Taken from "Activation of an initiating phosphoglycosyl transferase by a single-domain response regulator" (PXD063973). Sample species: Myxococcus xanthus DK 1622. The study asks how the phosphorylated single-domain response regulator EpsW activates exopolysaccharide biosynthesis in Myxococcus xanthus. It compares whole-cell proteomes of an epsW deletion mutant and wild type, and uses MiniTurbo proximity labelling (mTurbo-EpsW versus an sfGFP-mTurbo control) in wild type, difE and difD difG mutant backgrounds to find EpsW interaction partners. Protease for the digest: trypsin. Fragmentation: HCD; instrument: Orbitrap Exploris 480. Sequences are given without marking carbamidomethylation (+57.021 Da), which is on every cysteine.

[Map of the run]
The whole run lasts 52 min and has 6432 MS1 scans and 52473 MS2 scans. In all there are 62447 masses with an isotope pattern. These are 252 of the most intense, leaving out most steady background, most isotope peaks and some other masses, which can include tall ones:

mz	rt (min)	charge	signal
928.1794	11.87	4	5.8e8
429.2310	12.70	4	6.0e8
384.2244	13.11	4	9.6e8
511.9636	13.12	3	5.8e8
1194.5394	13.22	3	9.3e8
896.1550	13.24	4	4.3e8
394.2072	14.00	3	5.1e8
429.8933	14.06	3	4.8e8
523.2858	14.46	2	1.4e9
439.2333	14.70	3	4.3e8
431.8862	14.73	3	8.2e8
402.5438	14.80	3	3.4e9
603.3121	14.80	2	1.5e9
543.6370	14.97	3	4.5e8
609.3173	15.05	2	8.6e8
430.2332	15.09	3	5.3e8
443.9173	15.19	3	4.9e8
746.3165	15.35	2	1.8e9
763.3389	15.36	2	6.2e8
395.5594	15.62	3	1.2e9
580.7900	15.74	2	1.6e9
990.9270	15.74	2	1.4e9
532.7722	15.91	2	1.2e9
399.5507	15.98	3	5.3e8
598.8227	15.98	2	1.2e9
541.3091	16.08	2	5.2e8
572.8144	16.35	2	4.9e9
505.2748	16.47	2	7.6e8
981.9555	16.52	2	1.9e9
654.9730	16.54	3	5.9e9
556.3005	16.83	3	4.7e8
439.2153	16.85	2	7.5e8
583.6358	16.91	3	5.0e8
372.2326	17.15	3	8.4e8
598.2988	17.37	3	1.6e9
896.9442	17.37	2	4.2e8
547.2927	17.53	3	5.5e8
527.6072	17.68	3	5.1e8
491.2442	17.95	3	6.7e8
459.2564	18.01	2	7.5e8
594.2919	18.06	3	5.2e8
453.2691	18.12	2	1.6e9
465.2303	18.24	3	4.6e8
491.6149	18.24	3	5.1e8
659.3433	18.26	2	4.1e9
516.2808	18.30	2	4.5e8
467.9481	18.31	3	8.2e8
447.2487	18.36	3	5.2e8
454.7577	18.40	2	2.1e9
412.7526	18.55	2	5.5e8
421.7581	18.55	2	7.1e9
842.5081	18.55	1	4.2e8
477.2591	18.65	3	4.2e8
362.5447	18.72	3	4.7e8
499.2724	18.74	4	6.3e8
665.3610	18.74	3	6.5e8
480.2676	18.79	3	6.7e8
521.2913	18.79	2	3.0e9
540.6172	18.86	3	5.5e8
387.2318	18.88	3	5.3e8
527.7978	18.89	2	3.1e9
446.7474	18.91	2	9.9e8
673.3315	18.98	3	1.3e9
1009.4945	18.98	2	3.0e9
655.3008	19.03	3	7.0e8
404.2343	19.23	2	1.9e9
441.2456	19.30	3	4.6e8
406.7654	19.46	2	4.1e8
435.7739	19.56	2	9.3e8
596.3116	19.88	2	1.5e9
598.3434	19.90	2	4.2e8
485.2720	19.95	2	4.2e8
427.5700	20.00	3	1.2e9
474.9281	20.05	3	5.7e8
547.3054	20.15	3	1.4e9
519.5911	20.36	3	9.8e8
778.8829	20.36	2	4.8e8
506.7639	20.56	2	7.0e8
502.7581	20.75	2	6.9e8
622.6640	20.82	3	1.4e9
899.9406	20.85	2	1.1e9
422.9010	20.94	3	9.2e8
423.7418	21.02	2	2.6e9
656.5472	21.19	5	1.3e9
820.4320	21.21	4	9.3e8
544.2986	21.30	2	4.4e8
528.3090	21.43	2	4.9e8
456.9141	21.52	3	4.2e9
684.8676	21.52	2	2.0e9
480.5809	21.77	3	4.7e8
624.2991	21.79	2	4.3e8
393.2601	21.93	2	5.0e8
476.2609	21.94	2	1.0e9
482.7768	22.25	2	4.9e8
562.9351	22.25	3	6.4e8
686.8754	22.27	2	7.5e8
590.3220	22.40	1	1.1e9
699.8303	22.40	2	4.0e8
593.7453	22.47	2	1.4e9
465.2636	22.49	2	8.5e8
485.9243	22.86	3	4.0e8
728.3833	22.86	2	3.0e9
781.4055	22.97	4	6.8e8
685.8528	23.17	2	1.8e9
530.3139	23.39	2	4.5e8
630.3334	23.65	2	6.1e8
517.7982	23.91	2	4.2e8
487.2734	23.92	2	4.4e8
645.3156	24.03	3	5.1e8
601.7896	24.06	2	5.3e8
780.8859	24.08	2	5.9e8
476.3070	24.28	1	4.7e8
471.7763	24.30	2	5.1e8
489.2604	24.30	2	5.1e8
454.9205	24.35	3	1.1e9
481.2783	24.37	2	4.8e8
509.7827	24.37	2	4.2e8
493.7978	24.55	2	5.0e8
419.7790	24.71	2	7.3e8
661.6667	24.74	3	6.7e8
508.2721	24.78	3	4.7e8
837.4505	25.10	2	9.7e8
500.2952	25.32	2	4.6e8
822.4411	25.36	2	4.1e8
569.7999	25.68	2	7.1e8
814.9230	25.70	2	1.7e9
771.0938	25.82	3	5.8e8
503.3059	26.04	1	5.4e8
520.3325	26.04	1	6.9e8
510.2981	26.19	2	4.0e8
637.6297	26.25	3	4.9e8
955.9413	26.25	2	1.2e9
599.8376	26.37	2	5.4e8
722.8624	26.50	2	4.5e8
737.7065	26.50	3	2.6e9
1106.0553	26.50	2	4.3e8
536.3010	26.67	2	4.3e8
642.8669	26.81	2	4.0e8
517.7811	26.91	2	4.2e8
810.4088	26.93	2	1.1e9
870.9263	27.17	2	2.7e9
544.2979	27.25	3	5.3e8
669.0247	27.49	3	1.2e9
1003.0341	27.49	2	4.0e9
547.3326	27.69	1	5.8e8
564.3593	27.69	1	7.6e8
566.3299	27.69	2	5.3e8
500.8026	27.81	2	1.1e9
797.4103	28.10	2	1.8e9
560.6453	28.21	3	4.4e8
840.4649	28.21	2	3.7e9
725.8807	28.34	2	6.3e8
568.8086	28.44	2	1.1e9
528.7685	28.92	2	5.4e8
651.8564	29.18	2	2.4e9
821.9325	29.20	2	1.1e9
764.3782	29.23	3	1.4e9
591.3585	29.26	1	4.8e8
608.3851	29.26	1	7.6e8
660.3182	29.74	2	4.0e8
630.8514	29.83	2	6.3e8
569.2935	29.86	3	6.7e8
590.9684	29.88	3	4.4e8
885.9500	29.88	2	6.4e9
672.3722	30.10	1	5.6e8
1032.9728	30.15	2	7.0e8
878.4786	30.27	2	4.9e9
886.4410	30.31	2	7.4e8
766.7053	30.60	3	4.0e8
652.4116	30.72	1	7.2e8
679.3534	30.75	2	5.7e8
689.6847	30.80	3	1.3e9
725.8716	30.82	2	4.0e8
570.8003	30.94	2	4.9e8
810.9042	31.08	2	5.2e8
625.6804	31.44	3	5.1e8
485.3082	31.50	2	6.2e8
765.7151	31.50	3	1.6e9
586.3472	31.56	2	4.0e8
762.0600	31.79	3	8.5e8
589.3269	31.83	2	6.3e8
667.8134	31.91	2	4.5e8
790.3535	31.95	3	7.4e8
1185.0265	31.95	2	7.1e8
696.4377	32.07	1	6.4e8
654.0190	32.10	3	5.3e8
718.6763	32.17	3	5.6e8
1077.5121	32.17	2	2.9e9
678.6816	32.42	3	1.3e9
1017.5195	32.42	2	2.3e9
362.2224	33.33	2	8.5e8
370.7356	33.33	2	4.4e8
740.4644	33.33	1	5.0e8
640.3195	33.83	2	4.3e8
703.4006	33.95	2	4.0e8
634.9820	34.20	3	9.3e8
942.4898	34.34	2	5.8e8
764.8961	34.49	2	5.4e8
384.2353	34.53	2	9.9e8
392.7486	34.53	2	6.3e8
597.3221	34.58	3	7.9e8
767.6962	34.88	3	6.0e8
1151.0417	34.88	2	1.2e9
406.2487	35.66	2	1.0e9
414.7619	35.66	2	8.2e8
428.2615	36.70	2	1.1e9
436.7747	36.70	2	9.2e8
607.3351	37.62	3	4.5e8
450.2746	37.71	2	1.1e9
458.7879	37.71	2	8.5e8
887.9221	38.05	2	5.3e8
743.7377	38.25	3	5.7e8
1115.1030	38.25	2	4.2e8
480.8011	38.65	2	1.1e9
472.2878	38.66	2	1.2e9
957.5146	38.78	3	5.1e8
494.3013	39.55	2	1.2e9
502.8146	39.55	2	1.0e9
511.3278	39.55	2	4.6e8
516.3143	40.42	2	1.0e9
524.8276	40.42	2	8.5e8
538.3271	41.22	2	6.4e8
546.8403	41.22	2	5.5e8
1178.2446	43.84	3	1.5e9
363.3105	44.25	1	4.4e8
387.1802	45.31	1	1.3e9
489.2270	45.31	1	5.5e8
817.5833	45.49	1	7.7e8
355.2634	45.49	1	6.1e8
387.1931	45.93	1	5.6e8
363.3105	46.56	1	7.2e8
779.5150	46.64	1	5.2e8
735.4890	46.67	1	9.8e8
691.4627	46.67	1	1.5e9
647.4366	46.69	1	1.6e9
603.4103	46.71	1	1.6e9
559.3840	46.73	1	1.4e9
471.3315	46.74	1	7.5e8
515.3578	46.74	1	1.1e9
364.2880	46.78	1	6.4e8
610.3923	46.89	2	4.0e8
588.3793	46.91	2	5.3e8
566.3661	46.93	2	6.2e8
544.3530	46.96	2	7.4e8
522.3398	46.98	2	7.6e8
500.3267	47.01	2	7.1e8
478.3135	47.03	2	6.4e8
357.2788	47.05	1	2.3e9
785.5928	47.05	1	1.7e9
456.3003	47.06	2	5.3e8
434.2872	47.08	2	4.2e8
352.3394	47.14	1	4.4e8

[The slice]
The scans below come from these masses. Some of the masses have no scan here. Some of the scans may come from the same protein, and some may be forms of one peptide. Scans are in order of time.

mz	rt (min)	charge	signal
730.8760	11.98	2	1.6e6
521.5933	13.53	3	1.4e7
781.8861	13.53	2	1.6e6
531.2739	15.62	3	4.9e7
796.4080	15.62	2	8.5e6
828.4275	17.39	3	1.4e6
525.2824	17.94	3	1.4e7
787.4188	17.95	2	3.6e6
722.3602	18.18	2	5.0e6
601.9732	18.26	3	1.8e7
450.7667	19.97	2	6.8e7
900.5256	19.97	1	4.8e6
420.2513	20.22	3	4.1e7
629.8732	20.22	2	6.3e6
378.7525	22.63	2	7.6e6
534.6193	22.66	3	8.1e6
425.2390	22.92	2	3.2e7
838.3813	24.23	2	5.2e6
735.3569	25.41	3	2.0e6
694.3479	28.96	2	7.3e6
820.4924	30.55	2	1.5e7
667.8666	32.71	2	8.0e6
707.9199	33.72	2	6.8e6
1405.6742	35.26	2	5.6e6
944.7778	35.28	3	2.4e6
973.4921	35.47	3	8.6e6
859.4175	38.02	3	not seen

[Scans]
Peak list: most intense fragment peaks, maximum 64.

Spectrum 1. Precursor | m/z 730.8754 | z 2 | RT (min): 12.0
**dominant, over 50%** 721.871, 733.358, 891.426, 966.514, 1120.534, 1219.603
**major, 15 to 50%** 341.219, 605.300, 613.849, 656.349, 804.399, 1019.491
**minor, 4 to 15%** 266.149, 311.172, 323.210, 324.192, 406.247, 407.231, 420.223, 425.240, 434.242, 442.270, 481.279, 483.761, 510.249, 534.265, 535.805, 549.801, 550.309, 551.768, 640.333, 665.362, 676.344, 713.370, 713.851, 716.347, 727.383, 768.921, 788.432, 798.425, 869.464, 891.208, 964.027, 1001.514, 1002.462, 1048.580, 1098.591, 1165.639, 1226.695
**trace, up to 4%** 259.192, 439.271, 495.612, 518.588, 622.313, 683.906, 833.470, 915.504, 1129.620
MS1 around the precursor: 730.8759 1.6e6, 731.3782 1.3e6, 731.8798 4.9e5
Annotation:
323.210: b3-H2O
324.192: b3-NH3
341.219: b3
420.223: y4
425.240: b4-NH3
442.270: b4
510.249: y11^2
534.265: y5
551.768: y12-H2O^2
605.300: y6
640.333: b6-NH3
676.344: y7
721.871: precursor-H2O^2
733.358: y8
804.399: y9
891.426: y10
1002.462: y11-NH3
1019.491: y11
1120.534: y12
1219.603: y13
Likeliest peptide: QLVTQSAGAANTSGR [99%]
Source protein: Lipoprotein (MXAN_0662, Q1DEJ3)

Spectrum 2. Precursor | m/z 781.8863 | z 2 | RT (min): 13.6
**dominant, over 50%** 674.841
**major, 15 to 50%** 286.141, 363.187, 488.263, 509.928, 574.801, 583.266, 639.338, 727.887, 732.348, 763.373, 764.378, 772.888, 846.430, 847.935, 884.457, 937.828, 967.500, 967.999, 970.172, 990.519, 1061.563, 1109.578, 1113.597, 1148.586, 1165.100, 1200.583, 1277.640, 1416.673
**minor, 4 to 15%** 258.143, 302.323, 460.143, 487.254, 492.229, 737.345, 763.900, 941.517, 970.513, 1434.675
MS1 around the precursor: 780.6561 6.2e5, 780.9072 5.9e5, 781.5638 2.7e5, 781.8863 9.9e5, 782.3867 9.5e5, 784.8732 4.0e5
Annotation:
258.143: a3
286.141: b3
363.187: y3
487.254: y9-NH3^2
492.229: y4
574.801: y11^2
674.841: y13^2
732.348: y14^2
772.888: precursor-H2O^2
990.519: y9
1061.563: y10
1148.586: y11
1200.583: b12
1277.640: y12
1416.673: b14
Likeliest peptide: VDAESASALRAESEK [99%]
Source protein: Lipoprotein (MXAN_0662, Q1DEJ3)

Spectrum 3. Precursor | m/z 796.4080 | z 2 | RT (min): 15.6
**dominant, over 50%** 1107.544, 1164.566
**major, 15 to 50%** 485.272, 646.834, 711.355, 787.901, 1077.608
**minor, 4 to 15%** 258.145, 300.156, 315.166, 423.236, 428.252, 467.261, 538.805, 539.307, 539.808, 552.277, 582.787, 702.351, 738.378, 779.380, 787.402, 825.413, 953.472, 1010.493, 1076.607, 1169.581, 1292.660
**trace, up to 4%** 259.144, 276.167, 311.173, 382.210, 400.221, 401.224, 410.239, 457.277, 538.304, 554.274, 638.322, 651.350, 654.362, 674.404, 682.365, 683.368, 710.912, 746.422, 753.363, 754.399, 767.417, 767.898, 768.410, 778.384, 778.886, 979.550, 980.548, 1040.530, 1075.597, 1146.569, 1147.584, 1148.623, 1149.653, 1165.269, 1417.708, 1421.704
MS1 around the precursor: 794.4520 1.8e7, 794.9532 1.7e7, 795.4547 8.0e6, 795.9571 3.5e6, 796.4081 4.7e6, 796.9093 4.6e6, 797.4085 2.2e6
Annotation:
258.145: int(EK)
276.167: y2
300.156: b3
311.173: b7-H2O^2
315.166: int(EKG)
410.239: b4-H2O
423.236: y3
428.252: b4
457.277: a5
467.261: b5-H2O
485.272: b5
552.277: y4
554.274: y10^2
582.787: y11^2
638.322: y12-NH3^2
646.834: y12^2
651.350: y5
702.351: y13-H2O^2
711.355: y13^2
738.378: y6
767.898: y14^2
787.402: precursor-H2O^2
787.901: precursor-NH3^2
825.413: y7
953.472: y8
1010.493: y9
1040.530: b11
1107.544: y10
1164.566: y11
1169.581: b12
1292.660: y12
1417.708: b14
1421.704: y13
Likeliest peptide: GIEKGPGQSSVEFTR [99%]
Source protein: Lipoprotein (MXAN_0662, Q1DEJ3)

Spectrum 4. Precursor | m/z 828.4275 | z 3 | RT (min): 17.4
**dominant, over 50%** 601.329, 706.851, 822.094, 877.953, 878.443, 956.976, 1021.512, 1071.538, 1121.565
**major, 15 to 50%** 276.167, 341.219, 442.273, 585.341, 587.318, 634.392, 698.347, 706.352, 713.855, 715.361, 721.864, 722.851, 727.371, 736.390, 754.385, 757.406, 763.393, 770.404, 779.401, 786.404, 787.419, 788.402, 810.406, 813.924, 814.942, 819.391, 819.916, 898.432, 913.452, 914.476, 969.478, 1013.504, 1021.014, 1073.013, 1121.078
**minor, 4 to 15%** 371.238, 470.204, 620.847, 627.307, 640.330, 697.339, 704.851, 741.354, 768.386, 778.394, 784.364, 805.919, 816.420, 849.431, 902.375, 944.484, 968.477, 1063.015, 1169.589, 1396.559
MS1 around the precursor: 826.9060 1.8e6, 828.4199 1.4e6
Annotation:
341.219: b3
442.273: b4
640.330: b6-NH3
721.864: b15^2
757.406: y7
768.386: b8-NH3
778.394: y15^2
805.919: b17^2
813.924: y16^2
822.094: precursor-H2O^3
849.431: y17^2
877.953: y18^2
913.452: y19^2
956.976: y20^2
1021.014: b21^2
1021.512: b21^2 isotope
1063.015: y22-NH3^2
1071.538: y22^2
1121.078: y23^2
Likeliest peptide: QLVTQSAGAANTSGRAPDVSEPAVR via the M+1 peak [99%]
Source protein: Lipoprotein (MXAN_0662, Q1DEJ3)

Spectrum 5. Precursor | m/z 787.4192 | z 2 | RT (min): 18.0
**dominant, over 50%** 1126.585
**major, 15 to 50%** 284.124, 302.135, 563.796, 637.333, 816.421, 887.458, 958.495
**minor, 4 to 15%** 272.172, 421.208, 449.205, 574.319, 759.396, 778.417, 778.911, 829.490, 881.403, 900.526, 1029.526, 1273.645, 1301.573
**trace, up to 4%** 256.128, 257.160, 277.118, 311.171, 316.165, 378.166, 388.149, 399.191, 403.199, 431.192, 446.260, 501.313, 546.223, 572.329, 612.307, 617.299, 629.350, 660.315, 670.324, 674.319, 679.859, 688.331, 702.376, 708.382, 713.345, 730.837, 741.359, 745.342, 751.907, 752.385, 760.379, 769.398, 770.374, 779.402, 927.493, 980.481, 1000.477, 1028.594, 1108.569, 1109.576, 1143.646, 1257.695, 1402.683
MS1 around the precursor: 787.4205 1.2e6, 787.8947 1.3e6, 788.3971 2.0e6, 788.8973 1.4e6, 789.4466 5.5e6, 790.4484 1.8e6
Annotation:
257.160: y2-NH3
431.192: b5
501.313: y4
546.223: b6
572.329: y11^2
629.350: y12^2
674.319: b7
708.382: y14^2
745.342: b8
751.907: y15^2
778.417: precursor-H2O^2
778.911: precursor-NH3^2
829.490: y8
900.526: y9
1143.646: y11
1257.695: y12
Likeliest peptide: ASGTNDKAGSALNLVR [90%]
Source protein: L-glutamate gamma-semialdehyde dehydrogenase (pruA, Q1CZZ5)
Further peaks fit a co-eluting peptide: ATEFPAAAGGQGAAEVK/2 at m/z 787.89, with b3 302.135, y4 446.260, b4 449.205, y6 574.319, b7 688.331, y7 702.376, y8 759.396, y9 816.421, y10 887.458, y11 958.495, y13 1126.585

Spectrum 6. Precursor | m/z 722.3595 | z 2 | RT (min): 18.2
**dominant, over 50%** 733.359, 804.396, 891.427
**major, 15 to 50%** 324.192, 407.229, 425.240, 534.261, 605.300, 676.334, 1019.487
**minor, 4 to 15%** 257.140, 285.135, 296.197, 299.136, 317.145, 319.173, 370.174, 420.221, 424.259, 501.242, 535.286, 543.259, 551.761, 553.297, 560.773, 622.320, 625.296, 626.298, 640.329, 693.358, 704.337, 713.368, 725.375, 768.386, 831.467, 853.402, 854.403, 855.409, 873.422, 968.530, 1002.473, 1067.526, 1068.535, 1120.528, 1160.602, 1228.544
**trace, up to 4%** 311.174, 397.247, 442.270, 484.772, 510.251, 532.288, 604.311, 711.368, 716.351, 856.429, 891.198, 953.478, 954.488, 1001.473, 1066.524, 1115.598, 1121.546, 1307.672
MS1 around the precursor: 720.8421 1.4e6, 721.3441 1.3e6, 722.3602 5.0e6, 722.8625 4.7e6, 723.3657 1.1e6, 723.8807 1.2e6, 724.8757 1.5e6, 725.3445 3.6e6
Against scan 1, this peptide measures about 17.03 Da lighter. Recurring here: scan 1's y6, y7, y8, y9, y10, y11, y11^2 and y12. Shifted by that mass: scan 1's b3 to 324.192, b4 to 425.240.
Annotation:
296.197: a3
299.136: int(TQS-H2O)
317.145: int(TQS)
319.173: y3
324.192: b3
397.247: a4
407.229: b4-H2O
420.221: y4
425.240: b4
501.242: y11-H2O^2
510.251: y11^2
534.261: y5
535.286: b5-H2O
551.761: y12-H2O^2
553.297: b5
560.773: y12^2
605.300: y6
622.320: b6-H2O
640.329: b6
676.334: y7
693.358: b7-H2O
711.368: b7
733.359: y8
768.386: b8
804.396: y9
873.422: y10-H2O
891.427: y10
1001.473: y11-H2O
1019.487: y11
1120.528: y12
Likeliest peptide: [-17.0265]-QLVTQSAGAANTSGR [99%]
Source protein: Lipoprotein (MXAN_0662, Q1DEJ3)

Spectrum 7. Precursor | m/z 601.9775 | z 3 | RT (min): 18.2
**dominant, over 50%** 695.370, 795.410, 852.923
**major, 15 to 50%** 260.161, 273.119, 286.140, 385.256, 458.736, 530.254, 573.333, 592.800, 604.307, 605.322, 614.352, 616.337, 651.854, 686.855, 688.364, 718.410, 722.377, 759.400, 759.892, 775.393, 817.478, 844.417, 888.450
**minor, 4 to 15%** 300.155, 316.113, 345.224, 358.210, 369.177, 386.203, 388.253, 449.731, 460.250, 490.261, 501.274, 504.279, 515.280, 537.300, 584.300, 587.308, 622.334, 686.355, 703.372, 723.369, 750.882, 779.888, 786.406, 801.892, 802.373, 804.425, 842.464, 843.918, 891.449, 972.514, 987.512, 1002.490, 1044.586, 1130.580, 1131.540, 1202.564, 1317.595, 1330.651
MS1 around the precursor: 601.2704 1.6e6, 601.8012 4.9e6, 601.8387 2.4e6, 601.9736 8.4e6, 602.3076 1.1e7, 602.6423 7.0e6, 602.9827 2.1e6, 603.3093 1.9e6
Against scan 2, the neutral mass is about 241.15 Da heavier. Shared peaks include scan 2's b3. Moved by the same mass, divided by the ion's charge: scan 2's y11^2 to 695.370 (y13^2 here), y13^2 to 795.410 (y15^2 here), y14^2 to 852.923 (y16^2 here).
Annotation:
260.161: y2
286.140: b3
316.113: int(DAE)
388.253: y3
537.300: y9^2
587.308: y5-NH3
616.337: y11^2
651.854: y12^2
686.855: y13-NH3^2
695.370: y13^2
750.882: y14-H2O^2
759.892: y14^2
786.406: y7-H2O
795.410: y15^2
843.918: y16-H2O^2
844.417: y16-H2O^2 isotope
852.923: y16^2
Likeliest peptide: VDAESASALRAESEKIQ [90%]
Source protein: Lipoprotein (MXAN_0662, Q1DEJ3)
Further peaks fit a co-eluting peptide: SKVEAVLDASTVNTGNAK/3 at m/z 601.99, with y5 490.261, b5 515.280, y6 604.307, b6 614.352, y7 703.372, y8 804.425, b8 842.464, y9 891.449

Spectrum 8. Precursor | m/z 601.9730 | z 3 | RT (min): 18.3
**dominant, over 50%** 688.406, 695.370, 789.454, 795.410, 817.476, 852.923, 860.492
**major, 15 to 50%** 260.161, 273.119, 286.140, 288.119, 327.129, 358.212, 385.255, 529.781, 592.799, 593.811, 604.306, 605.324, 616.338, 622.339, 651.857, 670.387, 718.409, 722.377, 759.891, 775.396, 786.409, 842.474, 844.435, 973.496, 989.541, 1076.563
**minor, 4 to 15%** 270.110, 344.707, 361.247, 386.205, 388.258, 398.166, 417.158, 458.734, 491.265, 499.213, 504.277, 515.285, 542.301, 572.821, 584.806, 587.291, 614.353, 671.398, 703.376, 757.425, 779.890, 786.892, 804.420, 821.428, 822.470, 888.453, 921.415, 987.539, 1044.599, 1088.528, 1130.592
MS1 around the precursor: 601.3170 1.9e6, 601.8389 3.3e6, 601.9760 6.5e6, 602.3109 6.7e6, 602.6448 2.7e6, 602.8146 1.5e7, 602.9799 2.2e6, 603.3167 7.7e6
Same precursor as scan 7 and at about the same time. Shared peaks include scan 7's y2, y3, y11^2, y12^2, y13^2, y14^2, y15^2 and y16^2.
Annotation:
260.161: y2
270.110: int(AES-H2O)
286.140: b3
288.119: int(AES)
388.258: y3
572.821: y10^2
616.338: y11^2
651.857: y12^2
695.370: y13^2
759.891: y14^2
786.409: y7-H2O
786.892: y15-NH3^2
795.410: y15^2
804.420: y7
852.923: y16^2
Likeliest peptide: VDAESASALRAESEKIQ [99%]
Source protein: Lipoprotein (MXAN_0662, Q1DEJ3)
Further peaks fit a co-eluting peptide: SAGGIVLTGTAAGK/2 at m/z 601.84, with b4 273.119, b5 386.205, y6 504.277, y7 605.324, y8 718.409, y9 817.476, y12 1044.599

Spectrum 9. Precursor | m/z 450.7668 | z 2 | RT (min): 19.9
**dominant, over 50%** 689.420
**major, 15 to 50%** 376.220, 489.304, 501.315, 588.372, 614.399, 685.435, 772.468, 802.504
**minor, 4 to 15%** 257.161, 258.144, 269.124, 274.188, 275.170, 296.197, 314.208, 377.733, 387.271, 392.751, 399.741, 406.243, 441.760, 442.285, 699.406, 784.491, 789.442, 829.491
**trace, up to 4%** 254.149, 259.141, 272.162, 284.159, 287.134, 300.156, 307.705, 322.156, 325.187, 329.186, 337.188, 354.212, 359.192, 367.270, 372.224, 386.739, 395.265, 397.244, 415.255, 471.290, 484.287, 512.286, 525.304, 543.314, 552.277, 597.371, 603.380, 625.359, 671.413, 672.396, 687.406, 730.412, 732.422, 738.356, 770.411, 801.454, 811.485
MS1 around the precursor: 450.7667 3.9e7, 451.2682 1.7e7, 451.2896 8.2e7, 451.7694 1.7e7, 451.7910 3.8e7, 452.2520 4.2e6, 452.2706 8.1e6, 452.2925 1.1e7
Annotation:
254.149: int(SAL-H2O)
257.161: y2-NH3
259.141: a4
269.124: b4-H2O
272.162: int(SAL)
274.188: y2
287.134: b4
307.705: y5^2
377.733: y7-H2O^2
386.739: y7^2
387.271: y3
406.243: y8-H2O^2
441.760: precursor-H2O^2
484.287: y4-NH3
501.315: y4
597.371: y5-NH3
614.399: y5
685.435: y6
772.468: y7
811.485: y8-H2O
829.491: y8
Likeliest peptide: AGSALNLVR [99%]
Source protein: L-glutamate gamma-semialdehyde dehydrogenase (pruA, Q1CZZ5)
Further peaks fit a co-eluting peptide: VLTVLTQK/2 at m/z 451.29, with y2 275.170, b3 314.208, y3 376.220, y4 489.304, y5 588.372, y6 689.420, y7 802.504

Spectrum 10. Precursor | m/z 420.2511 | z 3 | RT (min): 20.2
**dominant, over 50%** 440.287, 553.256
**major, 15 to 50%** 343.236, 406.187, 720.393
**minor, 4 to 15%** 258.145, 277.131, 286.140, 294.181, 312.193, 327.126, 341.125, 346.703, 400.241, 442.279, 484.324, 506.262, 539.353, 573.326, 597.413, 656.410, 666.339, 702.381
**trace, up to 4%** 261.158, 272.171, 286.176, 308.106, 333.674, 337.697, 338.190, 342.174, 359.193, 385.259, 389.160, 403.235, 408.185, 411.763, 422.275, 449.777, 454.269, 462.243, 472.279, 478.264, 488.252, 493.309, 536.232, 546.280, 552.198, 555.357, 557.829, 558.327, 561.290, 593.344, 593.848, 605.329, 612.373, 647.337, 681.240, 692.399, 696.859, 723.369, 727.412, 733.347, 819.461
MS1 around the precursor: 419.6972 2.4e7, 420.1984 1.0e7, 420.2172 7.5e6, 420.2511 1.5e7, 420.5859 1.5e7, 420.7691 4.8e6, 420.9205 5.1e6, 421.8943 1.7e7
Annotation:
294.181: int(VPP)
343.236: b3
359.193: int(KET)
422.275: y4-H2O
440.287: y4
454.269: b4-H2O
472.279: b4
506.262: int(KETF)
539.353: y5
573.326: b5
692.399: a6
702.381: b6-H2O
720.393: b6
819.461: b7
Likeliest peptide: TIKETFVPPVK [99%]
Source protein: L-glutamate gamma-semialdehyde dehydrogenase (pruA, Q1CZZ5)
Further peaks fit a co-eluting peptide: DGLFCAR/2 at m/z 419.70, with b3 286.140, y3 406.187, y4 553.256, y5 666.339

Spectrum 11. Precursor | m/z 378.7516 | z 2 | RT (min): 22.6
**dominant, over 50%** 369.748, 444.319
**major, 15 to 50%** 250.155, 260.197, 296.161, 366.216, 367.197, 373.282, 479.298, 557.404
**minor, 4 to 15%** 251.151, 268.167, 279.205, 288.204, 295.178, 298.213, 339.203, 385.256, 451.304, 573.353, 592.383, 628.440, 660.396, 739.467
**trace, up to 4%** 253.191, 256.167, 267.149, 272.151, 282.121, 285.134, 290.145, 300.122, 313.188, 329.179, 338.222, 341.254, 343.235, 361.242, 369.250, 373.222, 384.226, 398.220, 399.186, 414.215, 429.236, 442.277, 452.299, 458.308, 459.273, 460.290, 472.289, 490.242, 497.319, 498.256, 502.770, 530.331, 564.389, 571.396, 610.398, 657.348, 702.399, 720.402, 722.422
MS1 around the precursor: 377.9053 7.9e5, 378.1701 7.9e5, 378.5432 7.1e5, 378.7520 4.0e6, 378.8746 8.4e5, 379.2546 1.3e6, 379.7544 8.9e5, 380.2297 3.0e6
Annotation:
256.167: int(ALA)
260.197: y2
279.205: y5^2
295.178: b3-H2O
296.161: b3-NH3
298.213: int(LAL)
313.188: b3
366.216: b4-H2O
367.197: b4-NH3
369.250: int(ALAL)
369.748: precursor-H2O^2
373.282: y3
384.226: b4
444.319: y4
479.298: b5-H2O
557.404: y5
592.383: b6-H2O
610.398: b6
628.440: y6
Likeliest peptide: QALALLK [99%]
Source protein: Lipoprotein (MXAN_0662, Q1DEJ3)

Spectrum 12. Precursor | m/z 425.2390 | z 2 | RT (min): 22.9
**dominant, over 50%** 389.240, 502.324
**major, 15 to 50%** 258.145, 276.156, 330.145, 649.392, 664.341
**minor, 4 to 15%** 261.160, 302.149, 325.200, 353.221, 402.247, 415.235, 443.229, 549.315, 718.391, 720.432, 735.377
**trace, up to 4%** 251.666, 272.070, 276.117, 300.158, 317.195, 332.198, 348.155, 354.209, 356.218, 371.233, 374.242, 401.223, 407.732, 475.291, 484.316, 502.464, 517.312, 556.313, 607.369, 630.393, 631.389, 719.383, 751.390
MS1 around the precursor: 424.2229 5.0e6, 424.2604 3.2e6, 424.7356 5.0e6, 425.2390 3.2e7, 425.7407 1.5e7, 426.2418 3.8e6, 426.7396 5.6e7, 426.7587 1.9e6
Annotation:
251.666: y4^2
258.145: y2-H2O
261.160: int(FL)
276.156: y2
325.200: y5^2
330.145: b3-H2O
332.198: int(AFL)
348.155: b3
356.218: int(LLE)
371.233: y3-H2O
374.242: int(FLL)
389.240: y3
443.229: b4-H2O
484.316: y4-H2O
502.324: y4
556.313: b5-H2O
649.392: y5
720.432: y6
Likeliest peptide: EAFLLEK [99%]
Source protein: Lipoprotein (MXAN_0662, Q1DEJ3)

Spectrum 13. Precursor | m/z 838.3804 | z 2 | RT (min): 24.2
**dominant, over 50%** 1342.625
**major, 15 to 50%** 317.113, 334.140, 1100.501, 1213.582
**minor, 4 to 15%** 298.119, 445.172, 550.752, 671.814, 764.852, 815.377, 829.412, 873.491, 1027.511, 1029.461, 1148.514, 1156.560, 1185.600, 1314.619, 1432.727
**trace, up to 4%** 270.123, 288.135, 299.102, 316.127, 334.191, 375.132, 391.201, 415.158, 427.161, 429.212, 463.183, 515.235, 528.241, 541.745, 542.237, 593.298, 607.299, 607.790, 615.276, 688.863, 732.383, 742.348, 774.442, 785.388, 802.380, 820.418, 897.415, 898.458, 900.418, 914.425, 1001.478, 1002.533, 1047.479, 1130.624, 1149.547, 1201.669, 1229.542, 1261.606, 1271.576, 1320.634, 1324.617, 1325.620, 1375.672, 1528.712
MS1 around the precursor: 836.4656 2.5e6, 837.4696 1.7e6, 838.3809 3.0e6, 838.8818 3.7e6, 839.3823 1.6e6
Annotation:
316.127: y2-H2O
334.140: y2
415.158: b5
429.212: int(LEW)
445.172: y3-H2O
463.183: y3
515.235: b10^2
528.241: b6
541.745: b11-H2O^2
542.237: b11-NH3^2
550.752: b11^2
607.299: b12^2
671.814: b13^2
764.852: b14^2
785.388: b8
900.418: b9
1029.461: b10
1047.479: y8
1100.501: b11
1148.514: y9
1213.582: b12
1261.606: y10
1324.617: b13-H2O
1325.620: b13-H2O isotope
1342.625: b13
1528.712: b14
Likeliest peptide: ADGGNITRDEALEWE [99%]
Source protein: Lipoprotein (MXAN_0662, Q1DEJ3)

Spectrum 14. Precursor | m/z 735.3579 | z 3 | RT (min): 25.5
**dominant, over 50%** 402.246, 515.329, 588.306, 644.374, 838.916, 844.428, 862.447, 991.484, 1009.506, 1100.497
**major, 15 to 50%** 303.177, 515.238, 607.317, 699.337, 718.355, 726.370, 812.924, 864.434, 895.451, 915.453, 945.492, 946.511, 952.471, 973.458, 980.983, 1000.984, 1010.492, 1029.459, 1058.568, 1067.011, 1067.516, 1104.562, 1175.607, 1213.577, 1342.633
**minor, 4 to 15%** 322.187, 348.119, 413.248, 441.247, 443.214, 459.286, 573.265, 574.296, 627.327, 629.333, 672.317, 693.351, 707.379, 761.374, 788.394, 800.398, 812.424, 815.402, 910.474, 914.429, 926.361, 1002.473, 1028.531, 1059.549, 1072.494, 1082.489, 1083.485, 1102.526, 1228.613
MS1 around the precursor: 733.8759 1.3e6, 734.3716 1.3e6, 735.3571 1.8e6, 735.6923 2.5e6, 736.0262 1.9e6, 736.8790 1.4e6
Against scan 13, this peptide measures about 528.31 Da heavier. Recurring here: scan 13's b10, b10^2, b11, b12 and b13. Shifted by that mass: scan 13's y2 to 862.447 (y6 here), y3 to 991.484 (y7 here).
Annotation:
303.177: y2
348.119: int(EW[+31.9898])
402.246: y3
443.214: int(EALE)
515.238: b10^2
515.329: y4
588.306: y9^2
644.374: y5
788.394: y12^2
838.916: y13^2
844.428: y6-H2O
862.447: y6
895.451: y14^2
952.471: y15^2
973.458: y7-H2O
980.983: y16^2
991.484: y7
1000.984: y17-NH3^2
1009.506: y17^2
1029.459: b10
1067.011: y18^2
1067.516: y18^2 isotope
1072.494: a11
1082.489: b11-H2O
1083.485: b11-NH3
1100.497: b11
1102.526: precursor^2
1104.562: y8
1175.607: y9
1213.577: b12
1342.633: b13
Likeliest peptide: ADGGNITRDEALEW[+31.9898]ELVQR [90%]
Source protein: Lipoprotein (MXAN_0662, Q1DEJ3)

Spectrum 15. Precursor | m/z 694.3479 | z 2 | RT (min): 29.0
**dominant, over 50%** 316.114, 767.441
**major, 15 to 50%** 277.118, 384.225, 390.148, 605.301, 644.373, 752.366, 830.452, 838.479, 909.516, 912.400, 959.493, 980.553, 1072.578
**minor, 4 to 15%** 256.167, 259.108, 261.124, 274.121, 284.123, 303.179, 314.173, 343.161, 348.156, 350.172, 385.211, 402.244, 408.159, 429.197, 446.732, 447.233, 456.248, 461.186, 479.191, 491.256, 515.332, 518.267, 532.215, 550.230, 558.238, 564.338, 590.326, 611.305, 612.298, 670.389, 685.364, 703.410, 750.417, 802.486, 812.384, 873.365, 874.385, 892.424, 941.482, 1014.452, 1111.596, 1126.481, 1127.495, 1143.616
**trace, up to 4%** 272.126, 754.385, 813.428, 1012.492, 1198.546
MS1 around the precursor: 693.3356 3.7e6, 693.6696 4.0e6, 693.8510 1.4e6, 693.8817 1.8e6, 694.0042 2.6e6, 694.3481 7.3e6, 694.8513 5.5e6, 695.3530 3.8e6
Relative to scan 14, this peptide measures about 816.37 Da lighter. Recurring here: scan 14's y2, y3, y4 and y5.
Annotation:
303.179: y2
314.173: y5-NH3^2
316.114: b3
402.244: y3
429.197: b4
515.332: y4
558.238: b5
644.373: y5
813.428: y6-NH3
830.452: y6
873.365: b7
941.482: y7-H2O
959.493: y7
1072.578: y8
1143.616: y9
Likeliest peptide: DEALEWELVQR [99%]
Source protein: Lipoprotein (MXAN_0662, Q1DEJ3)
Further peaks fit a co-eluting peptide: EFMAAAPPLIDGR/2 at m/z 694.35, with b2 277.118, b3 408.159, b5 550.230, y6 670.389, y7 767.441, y8 838.479, y9 909.516, y10 980.553, y11 1111.596

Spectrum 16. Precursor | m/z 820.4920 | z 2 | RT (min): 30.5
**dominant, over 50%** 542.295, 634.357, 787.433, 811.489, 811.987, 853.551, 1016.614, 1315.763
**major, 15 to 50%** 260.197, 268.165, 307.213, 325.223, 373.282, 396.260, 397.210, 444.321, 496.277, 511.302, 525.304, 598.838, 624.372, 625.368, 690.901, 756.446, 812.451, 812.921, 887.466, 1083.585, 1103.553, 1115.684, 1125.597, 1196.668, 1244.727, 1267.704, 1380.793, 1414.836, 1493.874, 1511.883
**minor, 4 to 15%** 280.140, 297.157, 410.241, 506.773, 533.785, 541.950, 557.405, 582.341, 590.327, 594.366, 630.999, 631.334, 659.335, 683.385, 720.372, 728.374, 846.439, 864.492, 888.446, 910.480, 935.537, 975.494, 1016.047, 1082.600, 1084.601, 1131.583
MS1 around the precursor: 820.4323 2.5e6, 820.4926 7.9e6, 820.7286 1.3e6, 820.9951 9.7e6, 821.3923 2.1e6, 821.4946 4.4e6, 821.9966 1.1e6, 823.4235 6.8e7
Compared with scan 11, this peptide measures about 883.48 Da heavier. Shared peaks include that scan's y2, y3, y4 and y5. Shifted by that mass: that scan's b3 to 1196.668 (b11 here), b4 to 1267.704 (b12 here), b6 to 1493.874 (b14 here).
Annotation:
260.197: y2
268.165: int(PVA)
297.157: int(PQA)
307.213: b3-H2O
325.223: b3
373.282: y3
396.260: b4
397.210: int(PVAE)
410.241: int(PQAL)
444.321: y4
496.277: int(PVAEV)
506.773: b9^2
525.304: b5
533.785: b10-NH3^2
542.295: b10^2
557.405: y5
590.327: b11-NH3^2
594.366: int(PQALAL)
598.838: b11^2
624.372: b6
634.357: b12^2
690.901: b13^2
756.446: y14^2
787.433: b7
811.489: precursor-H2O^2
811.987: precursor-NH3^2
853.551: y8
1016.614: y9
1083.585: b10
1115.684: y10
1196.668: b11
1244.727: y11
1267.704: b12
1315.763: y12
1380.793: b13
1414.836: y13
1493.874: b14
1511.883: y14
Likeliest peptide: KPVAEVYPQALALLK [99%]
Source protein: Lipoprotein (MXAN_0662, Q1DEJ3)

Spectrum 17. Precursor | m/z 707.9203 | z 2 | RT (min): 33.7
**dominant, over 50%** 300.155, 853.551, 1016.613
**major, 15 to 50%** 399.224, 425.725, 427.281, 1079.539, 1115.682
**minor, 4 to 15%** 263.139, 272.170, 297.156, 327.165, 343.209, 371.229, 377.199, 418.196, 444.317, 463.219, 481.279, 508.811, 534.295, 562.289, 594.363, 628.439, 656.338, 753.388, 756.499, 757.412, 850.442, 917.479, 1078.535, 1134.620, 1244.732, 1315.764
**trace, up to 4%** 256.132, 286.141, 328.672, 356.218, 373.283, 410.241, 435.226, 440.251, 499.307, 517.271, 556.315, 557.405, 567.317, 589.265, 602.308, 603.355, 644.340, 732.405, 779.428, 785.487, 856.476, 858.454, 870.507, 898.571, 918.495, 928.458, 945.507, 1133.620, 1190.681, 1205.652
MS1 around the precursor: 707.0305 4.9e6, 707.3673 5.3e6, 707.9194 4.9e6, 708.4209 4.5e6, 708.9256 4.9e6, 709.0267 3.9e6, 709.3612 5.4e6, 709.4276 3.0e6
Relative to scan 16, the neutral mass is about 225.14 Da lighter. Recurring here: that scan's y3, y4, y5, y8, y9, y10, y11 and y12. Moved by the same mass: scan 16's b5 to 300.155 (b3 here), b6 to 399.224 (b4 here), b7 to 562.289 (b5 here).
Annotation:
263.139: int(VY)
297.156: int(PQA)
300.155: b3
371.229: a4
373.283: y3
399.224: b4
410.241: int(PQAL)
427.281: y8^2
444.317: y4
463.219: int(AEVY)
481.279: int(PQALA)
508.811: y9^2
534.295: a5
557.405: y5
562.289: b5
594.363: int(PQALAL)
628.439: y6
756.499: y7
853.551: y8
1016.613: y9
1115.682: y10
1244.732: y11
1315.764: y12
Likeliest peptide: VAEVYPQALALLK [99%]
Source protein: Lipoprotein (MXAN_0662, Q1DEJ3)

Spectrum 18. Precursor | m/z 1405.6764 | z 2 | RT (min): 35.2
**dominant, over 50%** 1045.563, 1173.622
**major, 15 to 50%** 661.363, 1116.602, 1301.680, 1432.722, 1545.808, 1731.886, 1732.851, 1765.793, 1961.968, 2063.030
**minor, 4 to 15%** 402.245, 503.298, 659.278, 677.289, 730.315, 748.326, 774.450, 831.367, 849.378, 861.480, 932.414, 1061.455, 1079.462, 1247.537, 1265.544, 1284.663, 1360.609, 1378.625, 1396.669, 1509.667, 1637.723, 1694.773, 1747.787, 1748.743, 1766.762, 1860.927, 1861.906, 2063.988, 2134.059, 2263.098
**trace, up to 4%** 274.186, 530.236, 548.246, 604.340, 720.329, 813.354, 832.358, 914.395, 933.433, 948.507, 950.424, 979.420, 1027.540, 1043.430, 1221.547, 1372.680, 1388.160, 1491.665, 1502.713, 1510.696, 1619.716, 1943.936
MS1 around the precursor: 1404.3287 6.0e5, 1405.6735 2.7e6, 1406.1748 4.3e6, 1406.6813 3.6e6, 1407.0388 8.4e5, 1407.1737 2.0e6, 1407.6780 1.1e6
Annotation:
274.186: y2
402.245: y3
503.298: y4
530.236: b6-H2O
548.246: b6
604.340: y5
659.278: b7-H2O
661.363: y6
677.289: b7
720.329: a8
730.315: b8-H2O
748.326: b8
774.450: y7
831.367: b9-H2O
849.378: b9
861.480: y8
932.414: b10-H2O
948.507: y9
950.424: b10
1045.563: y10
1061.455: b11-H2O
1079.462: b11
1116.602: y11
1173.622: y12
1247.537: b12-H2O
1265.544: b12
1284.663: y13-NH3
1301.680: y13
1360.609: b13-H2O
1378.625: b13
1396.669: precursor-H2O^2
1432.722: y14
1491.665: b14-H2O
1509.667: b14
1545.808: y15
1619.716: b15-H2O
1637.723: b15
1731.886: y16
1747.787: b17-H2O
1748.743: b17-NH3
1765.793: b17
1860.927: y17
1961.968: y18
2063.030: y19
2134.059: y20
2263.098: y21
Likeliest peptide: TGQGGFEATTEWLMQGAPSSLGTTQVR [65%]; or AGQSGFEATTEWLMQGAPSSLGTTQVR [30%]
Source protein: Lipoprotein (MXAN_0662, Q1DEJ3), if the peptide is right

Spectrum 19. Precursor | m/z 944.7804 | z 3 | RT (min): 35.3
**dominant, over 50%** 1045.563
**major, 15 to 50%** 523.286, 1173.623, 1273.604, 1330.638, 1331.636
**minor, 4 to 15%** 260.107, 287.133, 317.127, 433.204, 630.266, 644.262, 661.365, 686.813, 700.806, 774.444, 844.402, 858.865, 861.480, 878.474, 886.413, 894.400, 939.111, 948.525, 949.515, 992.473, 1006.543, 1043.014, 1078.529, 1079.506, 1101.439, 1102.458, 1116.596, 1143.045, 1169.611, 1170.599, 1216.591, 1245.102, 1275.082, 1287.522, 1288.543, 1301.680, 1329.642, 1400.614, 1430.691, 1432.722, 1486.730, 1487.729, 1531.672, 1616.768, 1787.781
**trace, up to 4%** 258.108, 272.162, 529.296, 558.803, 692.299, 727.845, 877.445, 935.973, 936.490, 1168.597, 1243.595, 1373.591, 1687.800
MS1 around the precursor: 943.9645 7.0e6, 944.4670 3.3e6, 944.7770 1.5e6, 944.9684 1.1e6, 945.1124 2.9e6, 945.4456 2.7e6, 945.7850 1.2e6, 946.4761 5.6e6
Annotation:
260.107: int(MQ)
272.162: int(LGT)
287.133: b3
317.127: int(MQG)
523.286: y10^2
558.803: y11^2
661.365: y6
774.444: y7
861.480: y8
939.111: precursor-NH3^3
948.525: y9
992.473: y18^2
1043.014: y19^2
1045.563: y10
1078.529: y20^2
1101.439: b11
1116.596: y11
1143.045: y21^2
1173.623: y12
1216.591: y22^2
1245.102: y23^2
1273.604: y24^2
1287.522: b12
1301.680: y13
1400.614: b13
1432.722: y14
1531.672: b14
1787.781: b17
Likeliest peptide: TGQGGFEATTEWLMQGAPSSLGTTQVR plus a sodium ion in place of a proton (+21.982 Da), site not determined [90%]
Source protein: Lipoprotein (MXAN_0662, Q1DEJ3)

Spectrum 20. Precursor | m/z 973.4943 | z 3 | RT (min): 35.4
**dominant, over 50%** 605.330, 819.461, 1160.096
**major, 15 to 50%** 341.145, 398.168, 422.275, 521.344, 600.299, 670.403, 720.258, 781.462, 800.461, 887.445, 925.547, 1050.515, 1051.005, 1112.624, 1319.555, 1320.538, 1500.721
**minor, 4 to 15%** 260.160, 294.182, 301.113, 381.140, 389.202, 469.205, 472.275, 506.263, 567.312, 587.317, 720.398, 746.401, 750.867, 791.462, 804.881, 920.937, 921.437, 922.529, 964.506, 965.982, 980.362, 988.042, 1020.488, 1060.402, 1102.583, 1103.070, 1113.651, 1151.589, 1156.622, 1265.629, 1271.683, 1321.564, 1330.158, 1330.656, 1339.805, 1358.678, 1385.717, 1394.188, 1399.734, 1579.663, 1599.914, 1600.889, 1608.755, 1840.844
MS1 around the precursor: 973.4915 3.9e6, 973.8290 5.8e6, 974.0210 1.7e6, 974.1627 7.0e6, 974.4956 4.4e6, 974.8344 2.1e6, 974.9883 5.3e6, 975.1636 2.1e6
Relative to scan 10, the neutral mass is about 1659.73 Da heavier. Shared peaks include scan 10's b4, b6 and b7.
Annotation:
260.160: y3
294.182: int(VPP)
301.113: int(NEG)
341.145: int(PNE)
389.202: y4
398.168: int(PNEG)
422.275: int(PPVK)
469.205: int(PNEGA)
472.275: b4
506.263: int(KETF)
521.344: int(PPVKV)
600.299: y6
670.403: b12^2
720.398: b6
791.462: b14-H2O^2
800.461: b14^2
819.461: b7
922.529: b16^2
988.042: b17^2
1050.515: y19^2
1102.583: b19^2
1112.624: b10
1151.589: b20-NH3^2
1160.096: b20^2
1265.629: b22^2
1319.555: y12
1330.158: b23^2
1330.656: b23^2 isotope
1339.805: b12
1358.678: b24^2
1394.188: b25^2
1579.663: y14
1599.914: b14
Likeliest peptide: TIKETFVPPVKVPYPFMDNDPNEGAI [99%]
Source protein: L-glutamate gamma-semialdehyde dehydrogenase (pruA, Q1CZZ5)

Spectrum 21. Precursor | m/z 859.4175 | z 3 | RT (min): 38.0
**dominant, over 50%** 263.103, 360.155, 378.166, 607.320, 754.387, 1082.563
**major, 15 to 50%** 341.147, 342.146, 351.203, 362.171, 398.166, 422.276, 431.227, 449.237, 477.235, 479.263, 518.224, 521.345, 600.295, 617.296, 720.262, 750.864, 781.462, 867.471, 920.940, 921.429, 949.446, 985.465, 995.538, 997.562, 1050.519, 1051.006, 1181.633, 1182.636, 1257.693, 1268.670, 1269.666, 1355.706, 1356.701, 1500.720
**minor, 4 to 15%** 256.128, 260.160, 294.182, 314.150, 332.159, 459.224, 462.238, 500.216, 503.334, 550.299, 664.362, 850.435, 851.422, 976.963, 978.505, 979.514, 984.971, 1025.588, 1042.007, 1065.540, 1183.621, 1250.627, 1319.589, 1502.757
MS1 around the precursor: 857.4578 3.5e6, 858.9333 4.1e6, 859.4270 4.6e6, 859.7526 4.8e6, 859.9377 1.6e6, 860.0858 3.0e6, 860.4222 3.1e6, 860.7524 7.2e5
Relative to scan 20, the neutral mass is about 342.23 Da lighter. Recurring here: scan 20's y3, y6 and y19^2. Moved by the same mass: scan 20's b6 to 378.166 (b3 here), b7 to 477.235 (b4 here), b12 to 997.562 (b9 here), b14 to 1257.693 (b11 here).
Annotation:
260.160: y3
294.182: int(VPP)
341.147: int(PNE)
360.155: b3-H2O
378.166: b3
398.166: int(PNEG)
422.276: int(PPVK)
449.237: a4
459.224: b4-H2O
477.235: b4
521.345: int(PPVKV)
600.295: y6
720.262: int(PFMDND)
997.562: b9
1042.007: y19-NH3^2
1050.519: y19^2
1257.693: b11
Likeliest peptide: ETFVPPVKVPYPFMDNDPNEGAI [90%]
Source protein: L-glutamate gamma-semialdehyde dehydrogenase (pruA, Q1CZZ5)
Further peaks fit a co-eluting peptide: FDVSSVSQLFGAQFGK/2 at m/z 858.93, with b2 263.103, y3 351.203, b3 362.171, y4 479.263, y5 550.299, y6 607.320, y7 754.387, y8 867.471, y10 1082.563, y11 1181.633, y12 1268.670

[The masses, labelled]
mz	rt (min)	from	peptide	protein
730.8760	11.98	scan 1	QLVTQSAGAANTSGR	Lipoprotein (Q1DEJ3)
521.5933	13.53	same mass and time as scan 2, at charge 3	VDAESASALRAESEK	Lipoprotein (Q1DEJ3)
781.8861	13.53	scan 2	VDAESASALRAESEK	Lipoprotein (Q1DEJ3)
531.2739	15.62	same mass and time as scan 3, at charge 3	GIEKGPGQSSVEFTR	Lipoprotein (Q1DEJ3)
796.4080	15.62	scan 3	GIEKGPGQSSVEFTR	Lipoprotein (Q1DEJ3)
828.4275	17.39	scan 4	QLVTQSAGAANTSGRAPDVSEPAVR via the M+1 peak	Lipoprotein (Q1DEJ3)
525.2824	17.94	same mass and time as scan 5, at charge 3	ASGTNDKAGSALNLVR	pruA
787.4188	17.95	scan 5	ASGTNDKAGSALNLVR	pruA
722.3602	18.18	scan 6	[-17.0265]-QLVTQSAGAANTSGR	Lipoprotein (Q1DEJ3)
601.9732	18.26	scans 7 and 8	VDAESASALRAESEKIQ	Lipoprotein (Q1DEJ3)
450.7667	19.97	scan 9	AGSALNLVR	pruA
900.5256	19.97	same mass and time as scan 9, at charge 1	AGSALNLVR	pruA
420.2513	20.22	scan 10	TIKETFVPPVK	pruA
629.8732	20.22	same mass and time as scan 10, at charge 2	TIKETFVPPVK	pruA
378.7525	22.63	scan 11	QALALLK	Lipoprotein (Q1DEJ3)
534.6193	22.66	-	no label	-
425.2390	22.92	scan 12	EAFLLEK	Lipoprotein (Q1DEJ3)
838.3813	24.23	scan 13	ADGGNITRDEALEWE	Lipoprotein (Q1DEJ3)
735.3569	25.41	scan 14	ADGGNITRDEALEW[+31.9898]ELVQR	Lipoprotein (Q1DEJ3)
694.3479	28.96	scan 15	DEALEWELVQR	Lipoprotein (Q1DEJ3)
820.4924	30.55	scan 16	KPVAEVYPQALALLK	Lipoprotein (Q1DEJ3)
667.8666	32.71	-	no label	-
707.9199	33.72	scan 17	VAEVYPQALALLK	Lipoprotein (Q1DEJ3)
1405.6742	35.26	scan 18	TGQGGFEATTEWLMQGAPSSLGTTQVR (uncertain)	Lipoprotein (Q1DEJ3), if the peptide is right
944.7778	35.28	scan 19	TGQGGFEATTEWLMQGAPSSLGTTQVR plus a sodium ion in place of a proton (+21.982 Da), site not determined	Lipoprotein (Q1DEJ3)
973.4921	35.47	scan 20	TIKETFVPPVKVPYPFMDNDPNEGAI	pruA
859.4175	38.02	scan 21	ETFVPPVKVPYPFMDNDPNEGAI	pruA

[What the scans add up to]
- Scans 1, 2, 3, 4, 6, 7, 8, 11, 12, 13, 14, 15, 16, 17 and 19: 13 peptides of Lipoprotein (MXAN_0662, Q1DEJ3). These scans cover residues 32-38, 46-60, 68-94 and 99-174 of its 174 residues. Scan 18 may belong here too.
- Scans 5, 9, 10, 20 and 21: 5 peptides of L-glutamate gamma-semialdehyde dehydrogenase (pruA, Q1CZZ5). These scans cover residues 505-520 and 526-551 of its 551 residues.